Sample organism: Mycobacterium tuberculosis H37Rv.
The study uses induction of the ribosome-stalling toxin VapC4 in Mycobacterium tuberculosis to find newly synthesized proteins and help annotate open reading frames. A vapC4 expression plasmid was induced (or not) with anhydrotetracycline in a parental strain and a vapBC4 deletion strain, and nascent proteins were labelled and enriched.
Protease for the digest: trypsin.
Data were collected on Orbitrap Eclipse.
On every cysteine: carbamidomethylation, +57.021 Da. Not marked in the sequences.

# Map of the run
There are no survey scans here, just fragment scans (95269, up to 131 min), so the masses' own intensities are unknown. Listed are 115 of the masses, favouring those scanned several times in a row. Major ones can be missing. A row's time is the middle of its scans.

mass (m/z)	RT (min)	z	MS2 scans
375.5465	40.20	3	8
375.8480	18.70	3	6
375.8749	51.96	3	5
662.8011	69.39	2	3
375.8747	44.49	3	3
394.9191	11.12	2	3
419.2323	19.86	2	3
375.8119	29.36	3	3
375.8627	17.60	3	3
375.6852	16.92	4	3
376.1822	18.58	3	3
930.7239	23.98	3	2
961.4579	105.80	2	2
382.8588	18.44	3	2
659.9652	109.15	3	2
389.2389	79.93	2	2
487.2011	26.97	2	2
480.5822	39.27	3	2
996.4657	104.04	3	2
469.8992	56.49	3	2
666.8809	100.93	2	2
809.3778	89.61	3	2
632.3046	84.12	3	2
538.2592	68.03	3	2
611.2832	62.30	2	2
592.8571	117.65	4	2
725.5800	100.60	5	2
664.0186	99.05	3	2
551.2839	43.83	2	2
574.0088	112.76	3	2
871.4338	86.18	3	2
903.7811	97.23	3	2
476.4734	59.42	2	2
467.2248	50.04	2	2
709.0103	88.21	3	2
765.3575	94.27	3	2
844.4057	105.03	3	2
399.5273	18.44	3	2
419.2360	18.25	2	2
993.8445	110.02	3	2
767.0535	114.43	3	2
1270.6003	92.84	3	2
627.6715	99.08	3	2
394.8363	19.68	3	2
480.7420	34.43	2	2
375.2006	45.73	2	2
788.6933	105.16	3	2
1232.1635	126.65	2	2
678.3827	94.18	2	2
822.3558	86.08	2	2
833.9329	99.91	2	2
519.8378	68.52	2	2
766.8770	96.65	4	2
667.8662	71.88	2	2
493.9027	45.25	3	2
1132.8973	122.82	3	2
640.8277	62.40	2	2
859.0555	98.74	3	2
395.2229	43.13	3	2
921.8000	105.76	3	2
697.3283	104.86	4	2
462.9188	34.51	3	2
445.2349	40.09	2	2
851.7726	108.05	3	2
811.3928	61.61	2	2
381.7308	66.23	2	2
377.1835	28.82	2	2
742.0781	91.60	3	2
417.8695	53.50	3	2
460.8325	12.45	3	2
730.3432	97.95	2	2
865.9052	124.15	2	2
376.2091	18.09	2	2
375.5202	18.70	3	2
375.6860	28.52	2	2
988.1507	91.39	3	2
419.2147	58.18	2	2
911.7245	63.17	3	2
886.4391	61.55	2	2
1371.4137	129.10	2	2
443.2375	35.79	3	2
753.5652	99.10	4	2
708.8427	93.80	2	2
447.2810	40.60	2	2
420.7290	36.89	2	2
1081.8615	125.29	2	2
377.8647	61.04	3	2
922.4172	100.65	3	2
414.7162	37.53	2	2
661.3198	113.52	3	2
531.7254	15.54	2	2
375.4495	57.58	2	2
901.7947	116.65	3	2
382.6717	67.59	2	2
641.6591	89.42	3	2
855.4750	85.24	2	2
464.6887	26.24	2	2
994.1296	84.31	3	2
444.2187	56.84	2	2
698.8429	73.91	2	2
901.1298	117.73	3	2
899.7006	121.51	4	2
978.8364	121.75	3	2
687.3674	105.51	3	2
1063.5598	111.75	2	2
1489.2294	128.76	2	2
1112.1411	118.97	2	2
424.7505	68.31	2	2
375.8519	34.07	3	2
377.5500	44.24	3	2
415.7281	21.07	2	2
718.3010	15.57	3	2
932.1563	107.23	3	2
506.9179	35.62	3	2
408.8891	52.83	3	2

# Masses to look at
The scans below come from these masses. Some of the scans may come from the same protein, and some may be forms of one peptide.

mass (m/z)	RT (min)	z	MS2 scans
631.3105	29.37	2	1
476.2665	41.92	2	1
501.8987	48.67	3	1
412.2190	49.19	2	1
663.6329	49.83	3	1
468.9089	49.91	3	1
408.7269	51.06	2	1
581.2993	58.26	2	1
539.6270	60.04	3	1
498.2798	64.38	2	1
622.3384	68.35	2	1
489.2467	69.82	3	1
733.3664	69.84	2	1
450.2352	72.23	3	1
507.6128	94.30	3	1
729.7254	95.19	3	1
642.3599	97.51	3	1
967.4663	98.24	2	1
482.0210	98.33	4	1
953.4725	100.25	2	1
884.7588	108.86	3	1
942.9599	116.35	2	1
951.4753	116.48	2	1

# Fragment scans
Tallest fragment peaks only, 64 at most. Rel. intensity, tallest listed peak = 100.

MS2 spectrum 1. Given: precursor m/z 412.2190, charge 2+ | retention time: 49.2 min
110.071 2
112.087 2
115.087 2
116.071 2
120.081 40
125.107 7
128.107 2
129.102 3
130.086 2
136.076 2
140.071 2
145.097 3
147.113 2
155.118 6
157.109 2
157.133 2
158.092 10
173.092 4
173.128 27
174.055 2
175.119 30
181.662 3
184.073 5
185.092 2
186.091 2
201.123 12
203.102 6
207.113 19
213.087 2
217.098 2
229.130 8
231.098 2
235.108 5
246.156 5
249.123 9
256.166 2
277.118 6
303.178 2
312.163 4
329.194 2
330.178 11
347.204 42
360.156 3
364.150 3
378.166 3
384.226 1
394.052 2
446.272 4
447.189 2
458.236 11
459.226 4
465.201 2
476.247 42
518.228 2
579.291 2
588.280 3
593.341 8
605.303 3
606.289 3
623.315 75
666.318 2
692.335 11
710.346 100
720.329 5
Leading candidate: LSFETAR
Confidence: 99%
Explained peaks: 175.119 [y1], 246.156 [y2], 347.204 [y3], 476.247 [y4], 623.315 [y5], 312.163 [y5^2], 710.346 [y6], 201.123 [b2], 157.109 [y1-H2O], 158.092 [y1-NH3], 229.130 [y2-NH3], 329.194 [y3-H2O], 458.236 [y4-H2O], 605.303 [y5-H2O], 606.289 [y5-NH3], 692.335 [y6-H2O], 330.178 [b3-H2O], 459.226 [b4-H2O], 173.128 [a2], 145.097 [int TA-CO], 173.092 [int TA], 203.102 [int ET-CO], 207.113 [int SF-CO], 213.087 [int ET-H2O], 217.098 [int SF-H2O], 231.098 [int ET], 235.108 [int SF], 249.123 [int FE-CO], 277.118 [int FE], 360.156 [int FET-H2O], 364.150 [int SFE], 378.166 [int FET], 465.201 [int SFET], 112.087 [immonium R-NH3], 120.081 [immonium F]

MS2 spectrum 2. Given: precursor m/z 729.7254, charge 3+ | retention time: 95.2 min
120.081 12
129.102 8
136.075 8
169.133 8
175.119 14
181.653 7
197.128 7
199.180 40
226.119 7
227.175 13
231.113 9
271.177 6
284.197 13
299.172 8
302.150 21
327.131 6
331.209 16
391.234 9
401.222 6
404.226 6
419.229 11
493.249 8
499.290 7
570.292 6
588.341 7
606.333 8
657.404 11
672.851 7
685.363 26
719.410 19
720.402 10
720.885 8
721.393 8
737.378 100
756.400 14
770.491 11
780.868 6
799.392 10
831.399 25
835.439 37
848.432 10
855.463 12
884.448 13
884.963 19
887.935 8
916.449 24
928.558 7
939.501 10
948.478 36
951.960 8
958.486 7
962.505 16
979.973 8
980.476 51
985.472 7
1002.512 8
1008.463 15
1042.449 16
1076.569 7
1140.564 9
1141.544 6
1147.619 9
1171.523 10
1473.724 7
Leading candidate: FTAVVPVPNDGKGAELVFNGR
Confidence: 90%
Explained peaks: 175.119 [y1], 493.249 [y4], 962.505 [y9], 1147.619 [y11], 1473.724 [y14], 737.378 [y14^2], 835.439 [y16^2], 884.963 [y17^2], 419.229 [b4], 231.113 [b2-H2O], 302.150 [b3-H2O], 401.222 [b4-H2O], 391.234 [a4], 327.131 [int PND], 120.081 [immonium F]
Likely interfering peptide: LLGAGITSDAFHM(ox)VAPAADGVR, charge 3, m/z 729.04; its peaks: 227.175 [b2], 284.197 [b3], 331.209 [y3], 685.363 [y7], 756.400 [y8], 855.463 [y9]

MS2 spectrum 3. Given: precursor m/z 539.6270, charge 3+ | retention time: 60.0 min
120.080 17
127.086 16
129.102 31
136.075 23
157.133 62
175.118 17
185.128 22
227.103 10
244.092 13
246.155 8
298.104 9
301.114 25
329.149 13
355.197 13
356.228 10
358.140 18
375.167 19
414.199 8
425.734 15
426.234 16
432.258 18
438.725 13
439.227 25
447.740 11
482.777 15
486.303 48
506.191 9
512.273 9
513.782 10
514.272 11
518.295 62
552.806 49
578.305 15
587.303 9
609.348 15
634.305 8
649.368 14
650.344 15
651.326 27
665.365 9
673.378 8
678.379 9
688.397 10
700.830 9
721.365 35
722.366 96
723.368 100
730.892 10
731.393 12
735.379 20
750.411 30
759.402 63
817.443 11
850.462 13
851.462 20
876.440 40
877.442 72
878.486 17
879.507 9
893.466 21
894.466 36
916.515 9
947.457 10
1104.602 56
Leading candidate: VGDQLPEKTYPLTR
Confidence: 99%
Explained peaks: 175.118 [y1], 486.303 [y4], 649.368 [y5], 750.411 [y6], 1104.602 [y9], 552.806 [y9^2], 609.348 [y10^2], 673.378 [y11^2], 730.892 [y12^2], 759.402 [y13^2], 129.102 [a2], 301.114 [int GDQ], 355.197 [int PEK], 414.199 [int GDQL], 136.075 [immonium Y], 731.393 [y12^2 M+1]

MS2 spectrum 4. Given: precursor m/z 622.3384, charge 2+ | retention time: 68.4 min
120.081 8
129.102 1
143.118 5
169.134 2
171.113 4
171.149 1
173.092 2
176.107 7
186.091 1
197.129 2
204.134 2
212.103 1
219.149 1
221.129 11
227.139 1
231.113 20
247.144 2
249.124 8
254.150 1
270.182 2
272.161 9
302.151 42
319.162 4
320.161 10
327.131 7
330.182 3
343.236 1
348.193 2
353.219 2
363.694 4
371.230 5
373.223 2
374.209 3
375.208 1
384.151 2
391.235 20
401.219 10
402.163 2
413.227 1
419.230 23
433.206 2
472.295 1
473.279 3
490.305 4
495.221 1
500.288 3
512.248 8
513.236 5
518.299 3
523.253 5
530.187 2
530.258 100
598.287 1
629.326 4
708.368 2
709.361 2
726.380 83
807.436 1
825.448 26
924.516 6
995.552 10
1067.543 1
Against scan 2, the neutral mass is about 943.49 Da lighter. The peaks in common include scan 2's b4. Moved by the same mass, divided by the ion's charge: that scan's y16^2 to 363.694 (y7^2 here), y17^2 to 413.227 (y8^2 here).
Leading candidate: FTAVVPVPNDGK
Confidence: 99%
Explained peaks: 204.134 [y2], 319.162 [y3], 433.206 [y4], 530.258 [y5], 629.326 [y6], 726.380 [y7], 363.694 [y7^2], 825.448 [y8], 413.227 [y8^2], 924.516 [y9], 995.552 [y10], 249.124 [b2], 320.161 [b3], 419.230 [b4], 518.299 [b5], 129.102 [y1-H2O], 512.248 [y5-H2O], 513.236 [y5-NH3], 708.368 [y7-H2O], 807.436 [y8-H2O], 231.113 [b2-H2O], 302.151 [b3-H2O], 401.219 [b4-H2O], 500.288 [b5-H2O], 221.129 [a2], 391.235 [a4], 490.305 [a5], 143.118 [int AV-CO], 169.134 [int VP-CO], 171.113 [int AV], 173.092 [int TA], 197.129 [int VP], 212.103 [int PN], 254.150 [int TAV-H2O], 270.182 [int AVV], 272.161 [int TAV], 327.131 [int PND], 371.230 [int TAVV], 384.151 [int PNDG], 523.253 [int PVPND], 120.081 [immonium F]

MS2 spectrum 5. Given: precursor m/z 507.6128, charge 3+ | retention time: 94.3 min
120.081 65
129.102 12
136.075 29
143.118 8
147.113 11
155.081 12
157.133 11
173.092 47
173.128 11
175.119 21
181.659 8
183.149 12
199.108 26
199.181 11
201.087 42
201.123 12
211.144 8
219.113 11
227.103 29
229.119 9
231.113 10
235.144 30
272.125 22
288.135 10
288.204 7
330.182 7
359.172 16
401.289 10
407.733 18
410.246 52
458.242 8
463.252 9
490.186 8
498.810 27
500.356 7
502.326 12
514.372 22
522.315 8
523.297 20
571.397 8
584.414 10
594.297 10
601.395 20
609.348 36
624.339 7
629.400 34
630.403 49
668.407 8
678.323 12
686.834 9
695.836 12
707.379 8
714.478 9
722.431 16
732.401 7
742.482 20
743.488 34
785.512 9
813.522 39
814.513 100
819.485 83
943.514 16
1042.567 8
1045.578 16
Leading candidate: AGFTVPEPLSLRPH
Confidence: 90%
Explained peaks: 522.315 [y4], 609.348 [y5], 722.431 [y6], 819.485 [y7], 410.246 [y7^2], 1045.578 [y9], 523.297 [y9^2], 359.172 [b4-H2O], 458.242 [b5-H2O], 120.081 [immonium F]

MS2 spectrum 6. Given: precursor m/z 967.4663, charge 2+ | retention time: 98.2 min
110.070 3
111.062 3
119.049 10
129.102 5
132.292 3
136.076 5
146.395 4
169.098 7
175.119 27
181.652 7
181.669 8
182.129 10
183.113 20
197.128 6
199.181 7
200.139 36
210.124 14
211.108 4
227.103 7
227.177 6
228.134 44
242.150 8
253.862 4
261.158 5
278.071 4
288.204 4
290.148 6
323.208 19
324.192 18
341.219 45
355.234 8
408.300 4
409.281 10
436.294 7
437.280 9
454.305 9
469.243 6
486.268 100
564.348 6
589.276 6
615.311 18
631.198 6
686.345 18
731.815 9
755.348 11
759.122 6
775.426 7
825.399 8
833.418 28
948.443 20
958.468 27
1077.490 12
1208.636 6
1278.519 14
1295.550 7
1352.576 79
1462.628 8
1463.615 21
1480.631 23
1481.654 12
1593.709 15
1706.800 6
Leading candidate: QVLLQGW(diox)EDFAEPVDR
Confidence: 90%
Explained peaks: 175.119 [y1], 290.148 [y2], 486.268 [y4], 615.311 [y5], 686.345 [y6], 833.418 [y7], 948.443 [y8], 1077.490 [y9], 1295.550 [y10], 1352.576 [y11], 1480.631 [y12], 1593.709 [y13], 1706.800 [y14], 228.134 [b2], 341.219 [b3], 454.305 [b4], 469.243 [y4-NH3], 1278.519 [y10-NH3], 1462.628 [y12-H2O], 1463.615 [y12-NH3], 731.815 [y12-H2O^2], 210.124 [b2-H2O], 211.108 [b2-NH3], 323.208 [b3-H2O], 324.192 [b3-NH3], 436.294 [b4-H2O], 437.280 [b4-NH3], 564.348 [b5-H2O], 200.139 [a2], 958.468 [p-H2O^2], 197.128 [int PV], 199.181 [int LL-CO], 227.103 [int EP], 227.177 [int LL], 242.150 [int LQ], 355.234 [int LLQ]

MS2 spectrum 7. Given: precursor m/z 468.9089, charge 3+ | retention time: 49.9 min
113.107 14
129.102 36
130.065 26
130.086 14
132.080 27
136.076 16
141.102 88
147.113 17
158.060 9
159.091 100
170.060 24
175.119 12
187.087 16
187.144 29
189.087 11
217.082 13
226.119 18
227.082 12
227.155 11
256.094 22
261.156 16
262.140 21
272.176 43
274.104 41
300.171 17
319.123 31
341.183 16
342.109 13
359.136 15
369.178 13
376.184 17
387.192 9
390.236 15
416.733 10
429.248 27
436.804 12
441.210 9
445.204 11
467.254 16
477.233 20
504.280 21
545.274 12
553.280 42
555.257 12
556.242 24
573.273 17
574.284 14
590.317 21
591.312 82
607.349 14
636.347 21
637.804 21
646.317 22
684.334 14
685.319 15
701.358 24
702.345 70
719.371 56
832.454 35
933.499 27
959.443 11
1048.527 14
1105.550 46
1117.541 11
Leading candidate: IWGDTLQSNKDK
Confidence: 99%
Explained peaks: 147.113 [y1], 262.140 [y2], 390.236 [y3], 504.280 [y4], 591.312 [y5], 719.371 [y6], 832.454 [y7], 416.733 [y7^2], 933.499 [y8], 467.254 [y8^2], 1048.527 [y9], 1105.550 [y10], 553.280 [y10^2], 646.317 [y11^2], 300.171 [b2], 573.273 [b5], 129.102 [y1-H2O], 130.086 [y1-NH3], 574.284 [y5-NH3], 701.358 [y6-H2O], 702.345 [y6-NH3], 637.804 [y11-NH3^2], 555.257 [b5-H2O], 272.176 [a2], 545.274 [a5], 189.087 [int DT-CO], 217.082 [int DT], 256.094 [int GDT-H2O], 274.104 [int GDT], 359.136 [int WGD], 445.204 [int SNKD], 159.091 [immonium W]

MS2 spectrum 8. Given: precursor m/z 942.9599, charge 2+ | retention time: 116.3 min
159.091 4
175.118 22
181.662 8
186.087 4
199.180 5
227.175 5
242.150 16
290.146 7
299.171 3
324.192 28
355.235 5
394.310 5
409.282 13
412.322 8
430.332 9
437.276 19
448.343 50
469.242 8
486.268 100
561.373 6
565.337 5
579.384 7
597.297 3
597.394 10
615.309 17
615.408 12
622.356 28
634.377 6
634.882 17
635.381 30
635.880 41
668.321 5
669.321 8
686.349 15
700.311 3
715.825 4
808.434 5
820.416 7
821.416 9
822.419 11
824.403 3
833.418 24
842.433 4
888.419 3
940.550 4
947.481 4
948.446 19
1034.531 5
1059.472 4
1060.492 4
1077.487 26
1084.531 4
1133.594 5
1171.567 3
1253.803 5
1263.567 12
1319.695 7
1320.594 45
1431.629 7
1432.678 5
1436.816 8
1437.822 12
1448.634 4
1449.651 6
Against scan 6, the neutral mass is about 49.01 Da lighter. Recurring here: that scan's y1, y2, y4, y5, y6, y7, y8 and y9.
Leading candidate: (pyro)-QVLLQGWEDFAEPVDR
Confidence: 99%
Explained peaks: 175.118 [y1], 290.146 [y2], 486.268 [y4], 615.309 [y5], 686.349 [y6], 833.418 [y7], 948.446 [y8], 1077.487 [y9], 1263.567 [y10], 1320.594 [y11], 1448.634 [y12], 324.192 [b3], 437.276 [b4], 565.337 [b5], 622.356 [b6], 808.434 [b7], 469.242 [y4-NH3], 597.297 [y5-H2O], 669.321 [y6-NH3], 1059.472 [y9-H2O], 1431.629 [y12-NH3], 715.825 [y12-H2O^2], 409.282 [a4], 186.087 [int QG], 199.180 [int LL-CO], 227.175 [int LL], 242.150 [int LQ], 299.171 [int LQG], 355.235 [int LLQ], 159.091 [immonium W]

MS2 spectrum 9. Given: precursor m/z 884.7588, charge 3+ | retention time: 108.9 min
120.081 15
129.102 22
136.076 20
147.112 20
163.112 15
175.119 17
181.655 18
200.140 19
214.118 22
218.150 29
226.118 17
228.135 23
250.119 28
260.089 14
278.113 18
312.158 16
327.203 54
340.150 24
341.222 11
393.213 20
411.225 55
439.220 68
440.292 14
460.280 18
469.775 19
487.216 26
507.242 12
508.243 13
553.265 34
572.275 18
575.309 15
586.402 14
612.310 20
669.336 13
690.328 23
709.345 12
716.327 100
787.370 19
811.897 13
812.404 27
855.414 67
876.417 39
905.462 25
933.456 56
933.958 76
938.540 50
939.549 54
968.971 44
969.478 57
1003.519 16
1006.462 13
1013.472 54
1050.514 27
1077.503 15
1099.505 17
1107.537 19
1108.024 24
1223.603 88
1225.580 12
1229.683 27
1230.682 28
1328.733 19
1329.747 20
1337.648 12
Leading candidate: (pyro)-QDLVNYAGVSGDLNPIHWDDEIAK
Confidence: 99%
Explained peaks: 147.112 [y1], 218.150 [y2], 460.280 [y4], 575.309 [y5], 690.328 [y6], 876.417 [y7], 1013.472 [y8], 507.242 [y8^2], 1223.603 [y10], 612.310 [y10^2], 1337.648 [y11], 669.336 [y11^2], 811.897 [y14^2], 855.414 [y15^2], 933.456 [y17^2], 968.971 [y18^2], 1050.514 [y19^2], 1107.537 [y20^2], 340.150 [b3], 439.220 [b4], 553.265 [b5], 716.327 [b6], 787.370 [b7], 129.102 [y1-H2O], 200.140 [y2-H2O], 312.158 [a3], 411.225 [a4], 214.118 [int VN], 228.135 [int LN], 250.119 [int NY-CO], 260.089 [int SGD], 278.113 [int NY], 327.203 [int LVN], 136.076 [immonium Y], 933.958 [y17^2 M+1], 969.478 [y18^2 M+1]

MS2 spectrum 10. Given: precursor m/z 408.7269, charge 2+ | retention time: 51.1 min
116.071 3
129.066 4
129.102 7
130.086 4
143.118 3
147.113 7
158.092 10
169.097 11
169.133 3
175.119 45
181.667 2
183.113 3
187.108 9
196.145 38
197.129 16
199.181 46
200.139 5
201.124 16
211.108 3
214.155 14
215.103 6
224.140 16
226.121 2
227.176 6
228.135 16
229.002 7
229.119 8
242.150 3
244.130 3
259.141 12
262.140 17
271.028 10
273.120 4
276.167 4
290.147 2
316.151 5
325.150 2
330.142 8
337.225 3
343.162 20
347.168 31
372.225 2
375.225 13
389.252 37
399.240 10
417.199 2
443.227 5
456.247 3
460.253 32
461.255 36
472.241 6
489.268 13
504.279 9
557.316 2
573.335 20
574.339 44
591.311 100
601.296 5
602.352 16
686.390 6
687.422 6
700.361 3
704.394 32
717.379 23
Leading candidate: VDLNLDK
Confidence: 90%
Explained peaks: 147.113 [y1], 262.140 [y2], 375.225 [y3], 489.268 [y4], 602.352 [y5], 717.379 [y6], 215.103 [b2], 129.102 [y1-H2O], 130.086 [y1-NH3], 244.130 [y2-H2O], 472.241 [y4-NH3], 187.108 [a2]
Likely interfering peptide: LLSDITR, charge 2, m/z 409.24; its peaks: 175.119 [y1], 227.176 [b2], 276.167 [y2], 389.252 [y3], 504.279 [y4], 591.311 [y5], 704.394 [y6]

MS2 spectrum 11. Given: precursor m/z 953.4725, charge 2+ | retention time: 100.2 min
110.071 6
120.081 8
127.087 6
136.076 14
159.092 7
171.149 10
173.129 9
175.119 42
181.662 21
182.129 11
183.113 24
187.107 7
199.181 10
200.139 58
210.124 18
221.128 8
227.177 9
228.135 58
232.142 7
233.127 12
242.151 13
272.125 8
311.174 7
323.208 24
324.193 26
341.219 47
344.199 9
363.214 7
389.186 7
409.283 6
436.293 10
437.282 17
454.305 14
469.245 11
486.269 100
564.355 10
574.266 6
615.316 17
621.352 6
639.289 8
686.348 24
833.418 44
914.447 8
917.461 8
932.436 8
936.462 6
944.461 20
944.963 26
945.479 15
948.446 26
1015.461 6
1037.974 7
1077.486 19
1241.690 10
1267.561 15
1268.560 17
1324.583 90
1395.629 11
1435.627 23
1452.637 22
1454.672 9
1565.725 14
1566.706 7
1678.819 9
Relative to scan 8, the neutral mass is about 21.03 Da heavier. Shared peaks include that scan's y1, y4, y5, y6, y7, y8 and y9.
Leading candidate: QVLLQGW(kyn)EDFAEPVDR
Confidence: 90%
Explained peaks: 175.119 [y1], 486.269 [y4], 615.316 [y5], 686.348 [y6], 833.418 [y7], 948.446 [y8], 1077.486 [y9], 1267.561 [y10], 1324.583 [y11], 1452.637 [y12], 1565.725 [y13], 1678.819 [y14], 228.135 [b2], 341.219 [b3], 454.305 [b4], 469.245 [y4-NH3], 1435.627 [y12-NH3], 210.124 [b2-H2O], 323.208 [b3-H2O], 324.193 [b3-NH3], 436.293 [b4-H2O], 564.355 [b5-H2O], 200.139 [a2], 944.461 [p-H2O^2], 944.963 [p-NH3^2], 199.181 [int LL-CO], 227.177 [int LL], 242.151 [int LQ], 120.081 [immonium F], 159.092 [immonium W], 1268.560 [y10 M+1]

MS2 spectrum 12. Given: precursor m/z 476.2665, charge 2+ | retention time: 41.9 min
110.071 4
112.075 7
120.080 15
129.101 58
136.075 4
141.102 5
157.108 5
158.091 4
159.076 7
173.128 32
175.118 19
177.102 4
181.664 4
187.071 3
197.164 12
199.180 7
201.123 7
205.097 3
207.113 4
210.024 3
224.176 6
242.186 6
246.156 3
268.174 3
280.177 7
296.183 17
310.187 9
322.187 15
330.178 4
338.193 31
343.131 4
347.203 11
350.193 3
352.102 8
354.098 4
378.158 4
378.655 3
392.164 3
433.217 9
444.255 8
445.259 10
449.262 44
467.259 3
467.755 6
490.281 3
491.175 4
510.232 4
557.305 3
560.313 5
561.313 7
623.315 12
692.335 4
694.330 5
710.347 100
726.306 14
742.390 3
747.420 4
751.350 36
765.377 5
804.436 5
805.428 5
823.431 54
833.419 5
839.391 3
Relative to scan 1, the neutral mass is about 128.10 Da heavier. Recurring here: scan 1's y1, y2, y3, y5 and y6.
Leading candidate: KLSFETAR
Confidence: 99%
Explained peaks: 175.118 [y1], 246.156 [y2], 347.203 [y3], 623.315 [y5], 710.347 [y6], 823.431 [y7], 242.186 [b2], 157.108 [y1-H2O], 158.091 [y1-NH3], 330.178 [y3-NH3], 692.335 [y6-H2O], 805.428 [y7-H2O], 224.176 [b2-H2O], 467.259 [p-H2O^2], 467.755 [p-NH3^2], 120.080 [immonium F]

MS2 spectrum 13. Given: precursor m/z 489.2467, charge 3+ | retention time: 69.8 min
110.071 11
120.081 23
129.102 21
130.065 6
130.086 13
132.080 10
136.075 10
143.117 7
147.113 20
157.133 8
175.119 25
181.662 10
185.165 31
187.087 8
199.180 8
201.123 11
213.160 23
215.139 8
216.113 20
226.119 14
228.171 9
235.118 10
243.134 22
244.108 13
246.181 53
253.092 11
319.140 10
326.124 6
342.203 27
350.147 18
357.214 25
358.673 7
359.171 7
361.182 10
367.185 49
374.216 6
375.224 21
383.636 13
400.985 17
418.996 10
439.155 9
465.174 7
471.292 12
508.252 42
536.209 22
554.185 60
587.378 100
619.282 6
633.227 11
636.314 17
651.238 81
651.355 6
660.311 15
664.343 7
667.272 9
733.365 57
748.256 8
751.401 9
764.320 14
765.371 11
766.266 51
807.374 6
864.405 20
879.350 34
Leading candidate: DPHDADDIVLEVK
Confidence: 90%
Explained peaks: 147.113 [y1], 246.181 [y2], 375.224 [y3], 587.378 [y5], 350.147 [b3], 465.174 [b4], 536.209 [b5], 651.238 [b6], 326.124 [b6^2], 766.266 [b7], 383.636 [b7^2], 879.350 [b8], 660.311 [b12^2], 129.102 [y1-H2O], 130.086 [y1-NH3], 228.171 [y2-H2O], 357.214 [y3-H2O], 633.227 [b6-H2O], 748.256 [b7-H2O], 733.365 [p^2], 185.165 [int IV-CO], 213.160 [int IV], 215.139 [int LE-CO], 235.118 [int PH], 243.134 [int LE], 253.092 [int HD], 342.203 [int VLE], 439.155 [int HDAD], 110.071 [immonium H]

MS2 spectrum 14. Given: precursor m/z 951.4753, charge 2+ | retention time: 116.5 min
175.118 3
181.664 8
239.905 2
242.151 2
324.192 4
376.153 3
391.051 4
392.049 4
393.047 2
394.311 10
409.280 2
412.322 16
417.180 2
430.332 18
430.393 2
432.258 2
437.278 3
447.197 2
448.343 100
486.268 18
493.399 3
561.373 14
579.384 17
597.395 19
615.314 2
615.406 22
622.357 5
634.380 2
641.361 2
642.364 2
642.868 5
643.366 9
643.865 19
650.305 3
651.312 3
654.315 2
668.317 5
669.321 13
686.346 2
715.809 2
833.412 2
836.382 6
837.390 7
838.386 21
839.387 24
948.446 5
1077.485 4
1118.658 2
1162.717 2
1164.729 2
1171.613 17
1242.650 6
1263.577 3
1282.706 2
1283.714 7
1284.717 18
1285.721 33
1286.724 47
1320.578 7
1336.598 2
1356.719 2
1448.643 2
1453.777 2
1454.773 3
Against scan 11, this peptide measures about 3.99 Da lighter. The peaks in common include that scan's y1, y4, y5, y6, y7, y8 and y9. Shifted by that mass: scan 11's y10 to 1263.577, y11 to 1320.578, y12 to 1448.643.
Leading candidate: QVLLQGWEDFAEPVDR
Confidence: 90%
Explained peaks: 175.118 [y1], 486.268 [y4], 615.314 [y5], 686.346 [y6], 833.412 [y7], 948.446 [y8], 1077.485 [y9], 1263.577 [y10], 1320.578 [y11], 1448.643 [y12], 669.321 [y6-NH3], 715.809 [y12-H2O^2], 324.192 [b3-NH3], 437.278 [b4-NH3], 622.357 [b6-NH3]

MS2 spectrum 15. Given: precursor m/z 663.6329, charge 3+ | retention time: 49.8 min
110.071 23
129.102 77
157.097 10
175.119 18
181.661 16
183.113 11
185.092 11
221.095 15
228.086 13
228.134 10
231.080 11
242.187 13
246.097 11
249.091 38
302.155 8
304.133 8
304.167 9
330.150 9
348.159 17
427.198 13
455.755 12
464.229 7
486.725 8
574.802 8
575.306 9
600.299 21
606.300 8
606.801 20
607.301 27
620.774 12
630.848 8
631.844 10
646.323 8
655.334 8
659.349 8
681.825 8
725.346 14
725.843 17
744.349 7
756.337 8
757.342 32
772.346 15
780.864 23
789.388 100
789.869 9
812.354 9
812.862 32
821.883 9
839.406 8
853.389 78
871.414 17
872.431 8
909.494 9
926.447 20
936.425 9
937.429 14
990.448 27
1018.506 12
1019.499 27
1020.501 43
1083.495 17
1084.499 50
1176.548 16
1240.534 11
Leading candidate: M(ox)TVQSSVSYHPYEM(ox)AAR
Confidence: 99%
Explained peaks: 175.119 [y1], 464.229 [y4], 756.337 [y6], 853.389 [y7], 427.198 [y7^2], 990.448 [y8], 1240.534 [y10], 620.774 [y10^2], 757.342 [y13^2], 249.091 [b2], 348.159 [b3], 789.388 [y7-CH4SO], 926.447 [y8-CH4SO], 486.725 [y8-H2O^2], 1176.548 [y10-CH4SO], 725.346 [y13-CH4SO^2], 812.862 [y14-NH3^2], 185.092 [b2-CH4SO], 231.080 [b2-H2O], 330.150 [b3-H2O], 221.095 [a2], 110.071 [immonium H], 725.843 [y13-CH4SO^2 M+1]

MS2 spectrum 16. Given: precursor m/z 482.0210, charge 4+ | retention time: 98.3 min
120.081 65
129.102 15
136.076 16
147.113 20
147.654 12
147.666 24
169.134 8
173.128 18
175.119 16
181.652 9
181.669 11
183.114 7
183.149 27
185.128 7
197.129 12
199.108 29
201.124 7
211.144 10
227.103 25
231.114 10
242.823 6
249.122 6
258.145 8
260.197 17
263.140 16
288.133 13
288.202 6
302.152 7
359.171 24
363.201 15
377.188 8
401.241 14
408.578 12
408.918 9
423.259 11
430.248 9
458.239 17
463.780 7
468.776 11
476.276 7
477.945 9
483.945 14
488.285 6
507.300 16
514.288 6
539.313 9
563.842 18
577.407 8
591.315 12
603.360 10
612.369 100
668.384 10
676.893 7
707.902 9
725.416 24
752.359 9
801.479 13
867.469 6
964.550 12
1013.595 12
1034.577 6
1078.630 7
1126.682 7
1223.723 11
Compared with scan 5, this peptide measures about 404.24 Da heavier. Shifted by that mass, divided by the ion's charge: scan 5's y5 to 1013.595 (y8 here), y6 to 1126.682 (y9 here), y7 to 1223.723 (y10 here), y7^2 to 612.369 (y10^2 here), y9^2 to 725.416 (y12^2 here).
Leading candidate: AGFTVPEPLSLRPHYIK
Confidence: 99%
Explained peaks: 147.113 [y1], 260.197 [y2], 423.259 [y3], 463.780 [y7^2], 1013.595 [y8], 507.300 [y8^2], 1126.682 [y9], 563.842 [y9^2], 1223.723 [y10], 612.369 [y10^2], 408.578 [y10^3], 676.893 [y11^2], 725.416 [y12^2], 483.945 [y12^3], 377.188 [b4], 129.102 [y1-H2O], 603.360 [y10-H2O^2], 668.384 [y11-NH3^2], 359.171 [b4-H2O], 458.239 [b5-H2O], 169.134 [int VP-CO], 173.128 [int TV-CO], 183.114 [int TV-H2O], 183.149 [int PL-CO], 197.129 [int VP], 199.108 [int PE-CO], 201.124 [int TV], 211.144 [int PL], 227.103 [int PE], 231.114 [int FT-H2O], 249.122 [int FT], 120.081 [immonium F], 136.076 [immonium Y]

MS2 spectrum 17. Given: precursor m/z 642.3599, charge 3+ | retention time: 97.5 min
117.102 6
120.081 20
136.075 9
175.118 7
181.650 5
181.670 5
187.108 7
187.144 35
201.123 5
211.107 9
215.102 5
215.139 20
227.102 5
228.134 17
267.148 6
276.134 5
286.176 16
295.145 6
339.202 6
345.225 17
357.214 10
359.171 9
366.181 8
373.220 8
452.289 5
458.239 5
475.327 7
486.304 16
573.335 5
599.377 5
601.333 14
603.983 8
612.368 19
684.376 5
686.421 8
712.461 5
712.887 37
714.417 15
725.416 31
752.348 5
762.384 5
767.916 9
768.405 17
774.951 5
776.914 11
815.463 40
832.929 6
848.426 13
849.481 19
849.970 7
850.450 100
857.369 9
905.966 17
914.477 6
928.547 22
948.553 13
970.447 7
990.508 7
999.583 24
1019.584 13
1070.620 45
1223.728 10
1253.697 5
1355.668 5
The same neutral mass as scan 16, at another charge. Shared peaks include scan 16's y10, y10^2 and y12^2.
Leading candidate: AGFTVPEPLSLRPHYIK
Confidence: 90%
Explained peaks: 1223.728 [y10], 612.368 [y10^2], 725.416 [y12^2], 774.951 [y13^2], 276.134 [b3], 359.171 [b4-H2O], 458.239 [b5-H2O], 120.081 [immonium F], 136.075 [immonium Y]
Likely interfering peptide: TLAALTLDLPTR, charge 2, m/z 642.88; its peaks: 175.118 [y1], 215.139 [b2], 286.176 [b3], 357.214 [b4], 373.220 [y3], 486.304 [y4], 601.333 [y5], 714.417 [y6], 815.463 [y7], 928.547 [y8], 999.583 [y9], 1070.620 [y10]

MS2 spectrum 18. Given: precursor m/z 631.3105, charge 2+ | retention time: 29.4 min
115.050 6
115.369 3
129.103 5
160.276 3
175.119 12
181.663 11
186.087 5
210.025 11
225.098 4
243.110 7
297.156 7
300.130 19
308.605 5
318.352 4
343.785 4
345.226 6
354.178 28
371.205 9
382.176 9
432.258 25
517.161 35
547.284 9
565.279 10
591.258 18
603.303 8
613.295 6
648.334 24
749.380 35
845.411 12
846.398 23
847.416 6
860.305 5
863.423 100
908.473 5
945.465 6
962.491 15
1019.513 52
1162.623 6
Leading candidate: GGQGVNTTDSAVR
Confidence: 99%
Explained peaks: 175.119 [y1], 345.226 [y3], 432.258 [y4], 547.284 [y5], 648.334 [y6], 749.380 [y7], 863.423 [y8], 962.491 [y9], 1019.513 [y10], 115.050 [b2], 243.110 [b3], 300.130 [b4], 845.411 [y8-H2O], 846.398 [y8-NH3], 945.465 [y9-NH3], 565.279 [y11-H2O^2], 225.098 [b3-H2O], 382.176 [b5-NH3], 186.087 [int GQ]

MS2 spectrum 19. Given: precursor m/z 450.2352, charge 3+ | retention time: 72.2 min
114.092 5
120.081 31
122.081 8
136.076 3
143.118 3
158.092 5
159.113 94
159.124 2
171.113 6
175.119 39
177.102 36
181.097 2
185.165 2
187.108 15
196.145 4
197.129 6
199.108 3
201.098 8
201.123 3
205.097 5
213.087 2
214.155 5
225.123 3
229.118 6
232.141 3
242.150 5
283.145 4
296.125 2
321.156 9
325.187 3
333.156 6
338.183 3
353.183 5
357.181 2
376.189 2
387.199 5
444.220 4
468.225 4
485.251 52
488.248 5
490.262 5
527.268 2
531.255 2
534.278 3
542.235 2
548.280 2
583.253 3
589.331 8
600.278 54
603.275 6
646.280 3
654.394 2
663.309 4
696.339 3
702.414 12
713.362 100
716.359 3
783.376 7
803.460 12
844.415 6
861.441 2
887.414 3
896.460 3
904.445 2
Leading candidate: LTSARDDLETAR selected as M+1
Confidence: 35%
Explained peaks: 175.119 [y1], 589.331 [y5], 488.248 [y8^2], 158.092 [y1-NH3], 197.129 [b2-H2O], 444.220 [p-NH3^3]

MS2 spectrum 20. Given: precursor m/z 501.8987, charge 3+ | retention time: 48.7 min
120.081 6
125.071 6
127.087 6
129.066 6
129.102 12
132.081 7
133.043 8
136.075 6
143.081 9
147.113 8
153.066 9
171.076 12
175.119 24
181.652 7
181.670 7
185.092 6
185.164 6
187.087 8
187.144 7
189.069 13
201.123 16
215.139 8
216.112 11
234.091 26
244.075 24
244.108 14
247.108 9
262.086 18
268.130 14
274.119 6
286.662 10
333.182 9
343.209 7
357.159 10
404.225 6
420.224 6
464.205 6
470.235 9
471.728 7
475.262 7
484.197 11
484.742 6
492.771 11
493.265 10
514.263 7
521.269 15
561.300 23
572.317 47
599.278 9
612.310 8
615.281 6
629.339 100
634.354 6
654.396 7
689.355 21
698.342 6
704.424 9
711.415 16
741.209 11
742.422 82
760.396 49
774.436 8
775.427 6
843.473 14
Leading candidate: LPSTEMM(ox)VEHGEK
Confidence: 55%
Lower-ranked matches: LPSTEM(ox)MVEHGEK, probability 35%
The peaks do not settle the modification site.
Explained peaks, assuming the first: 147.113 [y1], 470.235 [y4], 599.278 [y5], 698.342 [y6], 464.205 [y12^3], 129.102 [y1-H2O]

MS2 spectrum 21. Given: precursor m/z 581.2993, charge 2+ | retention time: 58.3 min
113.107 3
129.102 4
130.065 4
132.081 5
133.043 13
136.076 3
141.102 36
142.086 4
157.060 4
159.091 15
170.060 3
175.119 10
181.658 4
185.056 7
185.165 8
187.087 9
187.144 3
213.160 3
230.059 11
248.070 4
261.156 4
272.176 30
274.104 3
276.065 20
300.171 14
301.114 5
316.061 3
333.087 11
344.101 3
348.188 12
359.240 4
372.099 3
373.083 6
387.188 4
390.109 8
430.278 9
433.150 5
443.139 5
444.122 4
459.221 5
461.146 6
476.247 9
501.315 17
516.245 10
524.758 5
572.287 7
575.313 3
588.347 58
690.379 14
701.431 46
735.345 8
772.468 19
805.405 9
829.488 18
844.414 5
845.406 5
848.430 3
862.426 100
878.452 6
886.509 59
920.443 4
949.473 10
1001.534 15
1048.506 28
Compared with scan 7, the neutral mass is about 243.12 Da lighter. Shared peaks include that scan's b2. Moved by the same mass: scan 7's y4 to 261.156 (y2 here), y5 to 348.188 (y3 here), y6 to 476.247 (y4 here), y8 to 690.379 (y6 here), y9 to 805.405 (y7 here).
Leading candidate: IWGDTLQSNK
Confidence: 99%
Explained peaks: 261.156 [y2], 348.188 [y3], 476.247 [y4], 690.379 [y6], 805.405 [y7], 862.426 [y8], 1048.506 [y9], 524.758 [y9^2], 300.171 [b2], 129.102 [y1-H2O], 459.221 [y4-NH3], 844.414 [y8-H2O], 845.406 [y8-NH3], 516.245 [y9-NH3^2], 272.176 [a2], 274.104 [int GDT], 387.188 [int GDTL], 159.091 [immonium W]
Likely interfering peptide: LVTLCGTGGVGK, charge 2, m/z 581.32; its peaks: 213.160 [b2], 575.313 [y7], 735.345 [y8], 848.430 [y9], 949.473 [y10]

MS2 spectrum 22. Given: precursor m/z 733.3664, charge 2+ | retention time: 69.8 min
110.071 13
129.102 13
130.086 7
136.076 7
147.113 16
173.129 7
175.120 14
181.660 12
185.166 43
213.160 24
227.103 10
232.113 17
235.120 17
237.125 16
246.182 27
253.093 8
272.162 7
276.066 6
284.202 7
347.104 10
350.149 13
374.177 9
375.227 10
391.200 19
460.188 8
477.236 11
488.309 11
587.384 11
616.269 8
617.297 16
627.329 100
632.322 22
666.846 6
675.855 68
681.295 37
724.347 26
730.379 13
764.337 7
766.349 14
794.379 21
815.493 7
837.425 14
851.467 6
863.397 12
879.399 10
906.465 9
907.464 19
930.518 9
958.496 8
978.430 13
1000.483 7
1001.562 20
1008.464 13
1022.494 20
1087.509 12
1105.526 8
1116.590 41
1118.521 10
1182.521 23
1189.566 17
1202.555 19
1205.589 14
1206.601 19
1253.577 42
The same neutral mass as scan 13, at another charge and at about the same time. The peaks in common include scan 13's b3, y1, y2, y3 and y5.
Leading candidate: DPHDADDIVLEVK
Confidence: 90%
Explained peaks: 147.113 [y1], 246.182 [y2], 375.227 [y3], 488.309 [y4], 587.384 [y5], 815.493 [y7], 930.518 [y8], 1001.562 [y9], 1116.590 [y10], 627.329 [y11^2], 675.855 [y12^2], 350.149 [b3], 978.430 [b9], 129.102 [y1-H2O], 130.086 [y1-NH3], 666.846 [y12-H2O^2], 1202.555 [b11-H2O], 110.071 [immonium H]
Likely interfering peptide: LVACDLIGM(ox)GASDK, charge 2, m/z 733.35; its peaks: 213.160 [b2], 477.236 [y5], 681.295 [y7], 794.379 [y8], 907.464 [y9], 1022.494 [y10], 1182.521 [y11]

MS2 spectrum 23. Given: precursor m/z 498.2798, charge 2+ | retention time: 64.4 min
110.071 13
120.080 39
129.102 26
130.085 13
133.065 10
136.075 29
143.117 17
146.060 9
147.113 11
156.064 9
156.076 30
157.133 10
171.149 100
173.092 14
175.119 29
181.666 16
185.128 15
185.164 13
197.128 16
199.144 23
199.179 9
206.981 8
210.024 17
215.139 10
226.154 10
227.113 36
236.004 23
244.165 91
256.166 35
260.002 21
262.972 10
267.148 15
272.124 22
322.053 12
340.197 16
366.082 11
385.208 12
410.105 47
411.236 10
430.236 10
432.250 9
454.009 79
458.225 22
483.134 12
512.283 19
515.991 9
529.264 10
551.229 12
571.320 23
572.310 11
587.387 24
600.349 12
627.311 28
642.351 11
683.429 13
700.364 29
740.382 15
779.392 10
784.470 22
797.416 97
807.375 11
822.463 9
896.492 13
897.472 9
Leading candidate: VVGLDTAIAH
Confidence: 99%
Explained peaks: 156.076 [y1], 227.113 [y2], 340.197 [y3], 411.236 [y4], 512.283 [y5], 627.311 [y6], 797.416 [y8], 896.492 [y9], 199.144 [b2], 256.166 [b3], 822.463 [b9-H2O], 171.149 [a2], 385.208 [int VGLD], 110.071 [immonium H]

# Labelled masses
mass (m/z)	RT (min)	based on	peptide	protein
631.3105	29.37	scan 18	GGQGVNTTDSAVR	prfA
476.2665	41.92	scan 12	KLSFETAR	mmaA4
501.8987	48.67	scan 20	LPSTEMM(ox)VEHGEK (site uncertain)	mmaA4
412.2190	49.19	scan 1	LSFETAR	mmaA4
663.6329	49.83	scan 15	M(ox)TVQSSVSYHPYEM(ox)AAR	mmaA4
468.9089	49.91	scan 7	IWGDTLQSNKDK	mmaA4
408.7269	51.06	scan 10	VDLNLDK	mmaA4
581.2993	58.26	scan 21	IWGDTLQSNK	mmaA4
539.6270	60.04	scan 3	VGDQLPEKTYPLTR	hadB
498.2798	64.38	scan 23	VVGLDTAIAH	hadB
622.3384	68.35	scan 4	FTAVVPVPNDGK	hadB
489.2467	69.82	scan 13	DPHDADDIVLEVK	prfA
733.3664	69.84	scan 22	DPHDADDIVLEVK	prfA
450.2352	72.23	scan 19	LTSARDDLETAR selected as M+1 (only a guess)	prfA, if the peptide is right
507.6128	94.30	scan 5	AGFTVPEPLSLRPH	mmaA4
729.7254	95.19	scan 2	FTAVVPVPNDGKGAELVFNGR	hadB
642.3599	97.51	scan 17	AGFTVPEPLSLRPHYIK	mmaA4
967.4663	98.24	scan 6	QVLLQGW(diox)EDFAEPVDR	mmaA4
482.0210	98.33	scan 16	AGFTVPEPLSLRPHYIK	mmaA4
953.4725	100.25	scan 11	QVLLQGW(kyn)EDFAEPVDR	mmaA4
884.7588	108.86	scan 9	(pyro)-QDLVNYAGVSGDLNPIHWDDEIAK	hadB
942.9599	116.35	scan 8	(pyro)-QVLLQGWEDFAEPVDR	mmaA4
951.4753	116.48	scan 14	QVLLQGWEDFAEPVDR	mmaA4

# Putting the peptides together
- Scans 1, 5, 6, 7, 8, 10, 11, 12, 14, 15, 16, 17, 20 and 21: 10 peptides of Hydroxymycolate synthase MmaA4 (mmaA4, Q79FX8). These scans cover residues 62-68, 126-141, 173-189, 192-199, 214-243 and 247-258 of its 301 residues.
- Scans 2, 3, 4, 9 and 23: 5 peptides of (3R)-hydroxyacyl-ACP dehydratase subunit HadB (hadB, I6WYY7). These scans cover residues 11-58 and 87-107 of its 142 residues.
- Scans 13, 18 and 22: 2 peptides of Peptide chain release factor 1 (prfA, P9WHG3). These scans cover residues 100-112 and 234-246 of its 357 residues. Scan 19 may belong here too.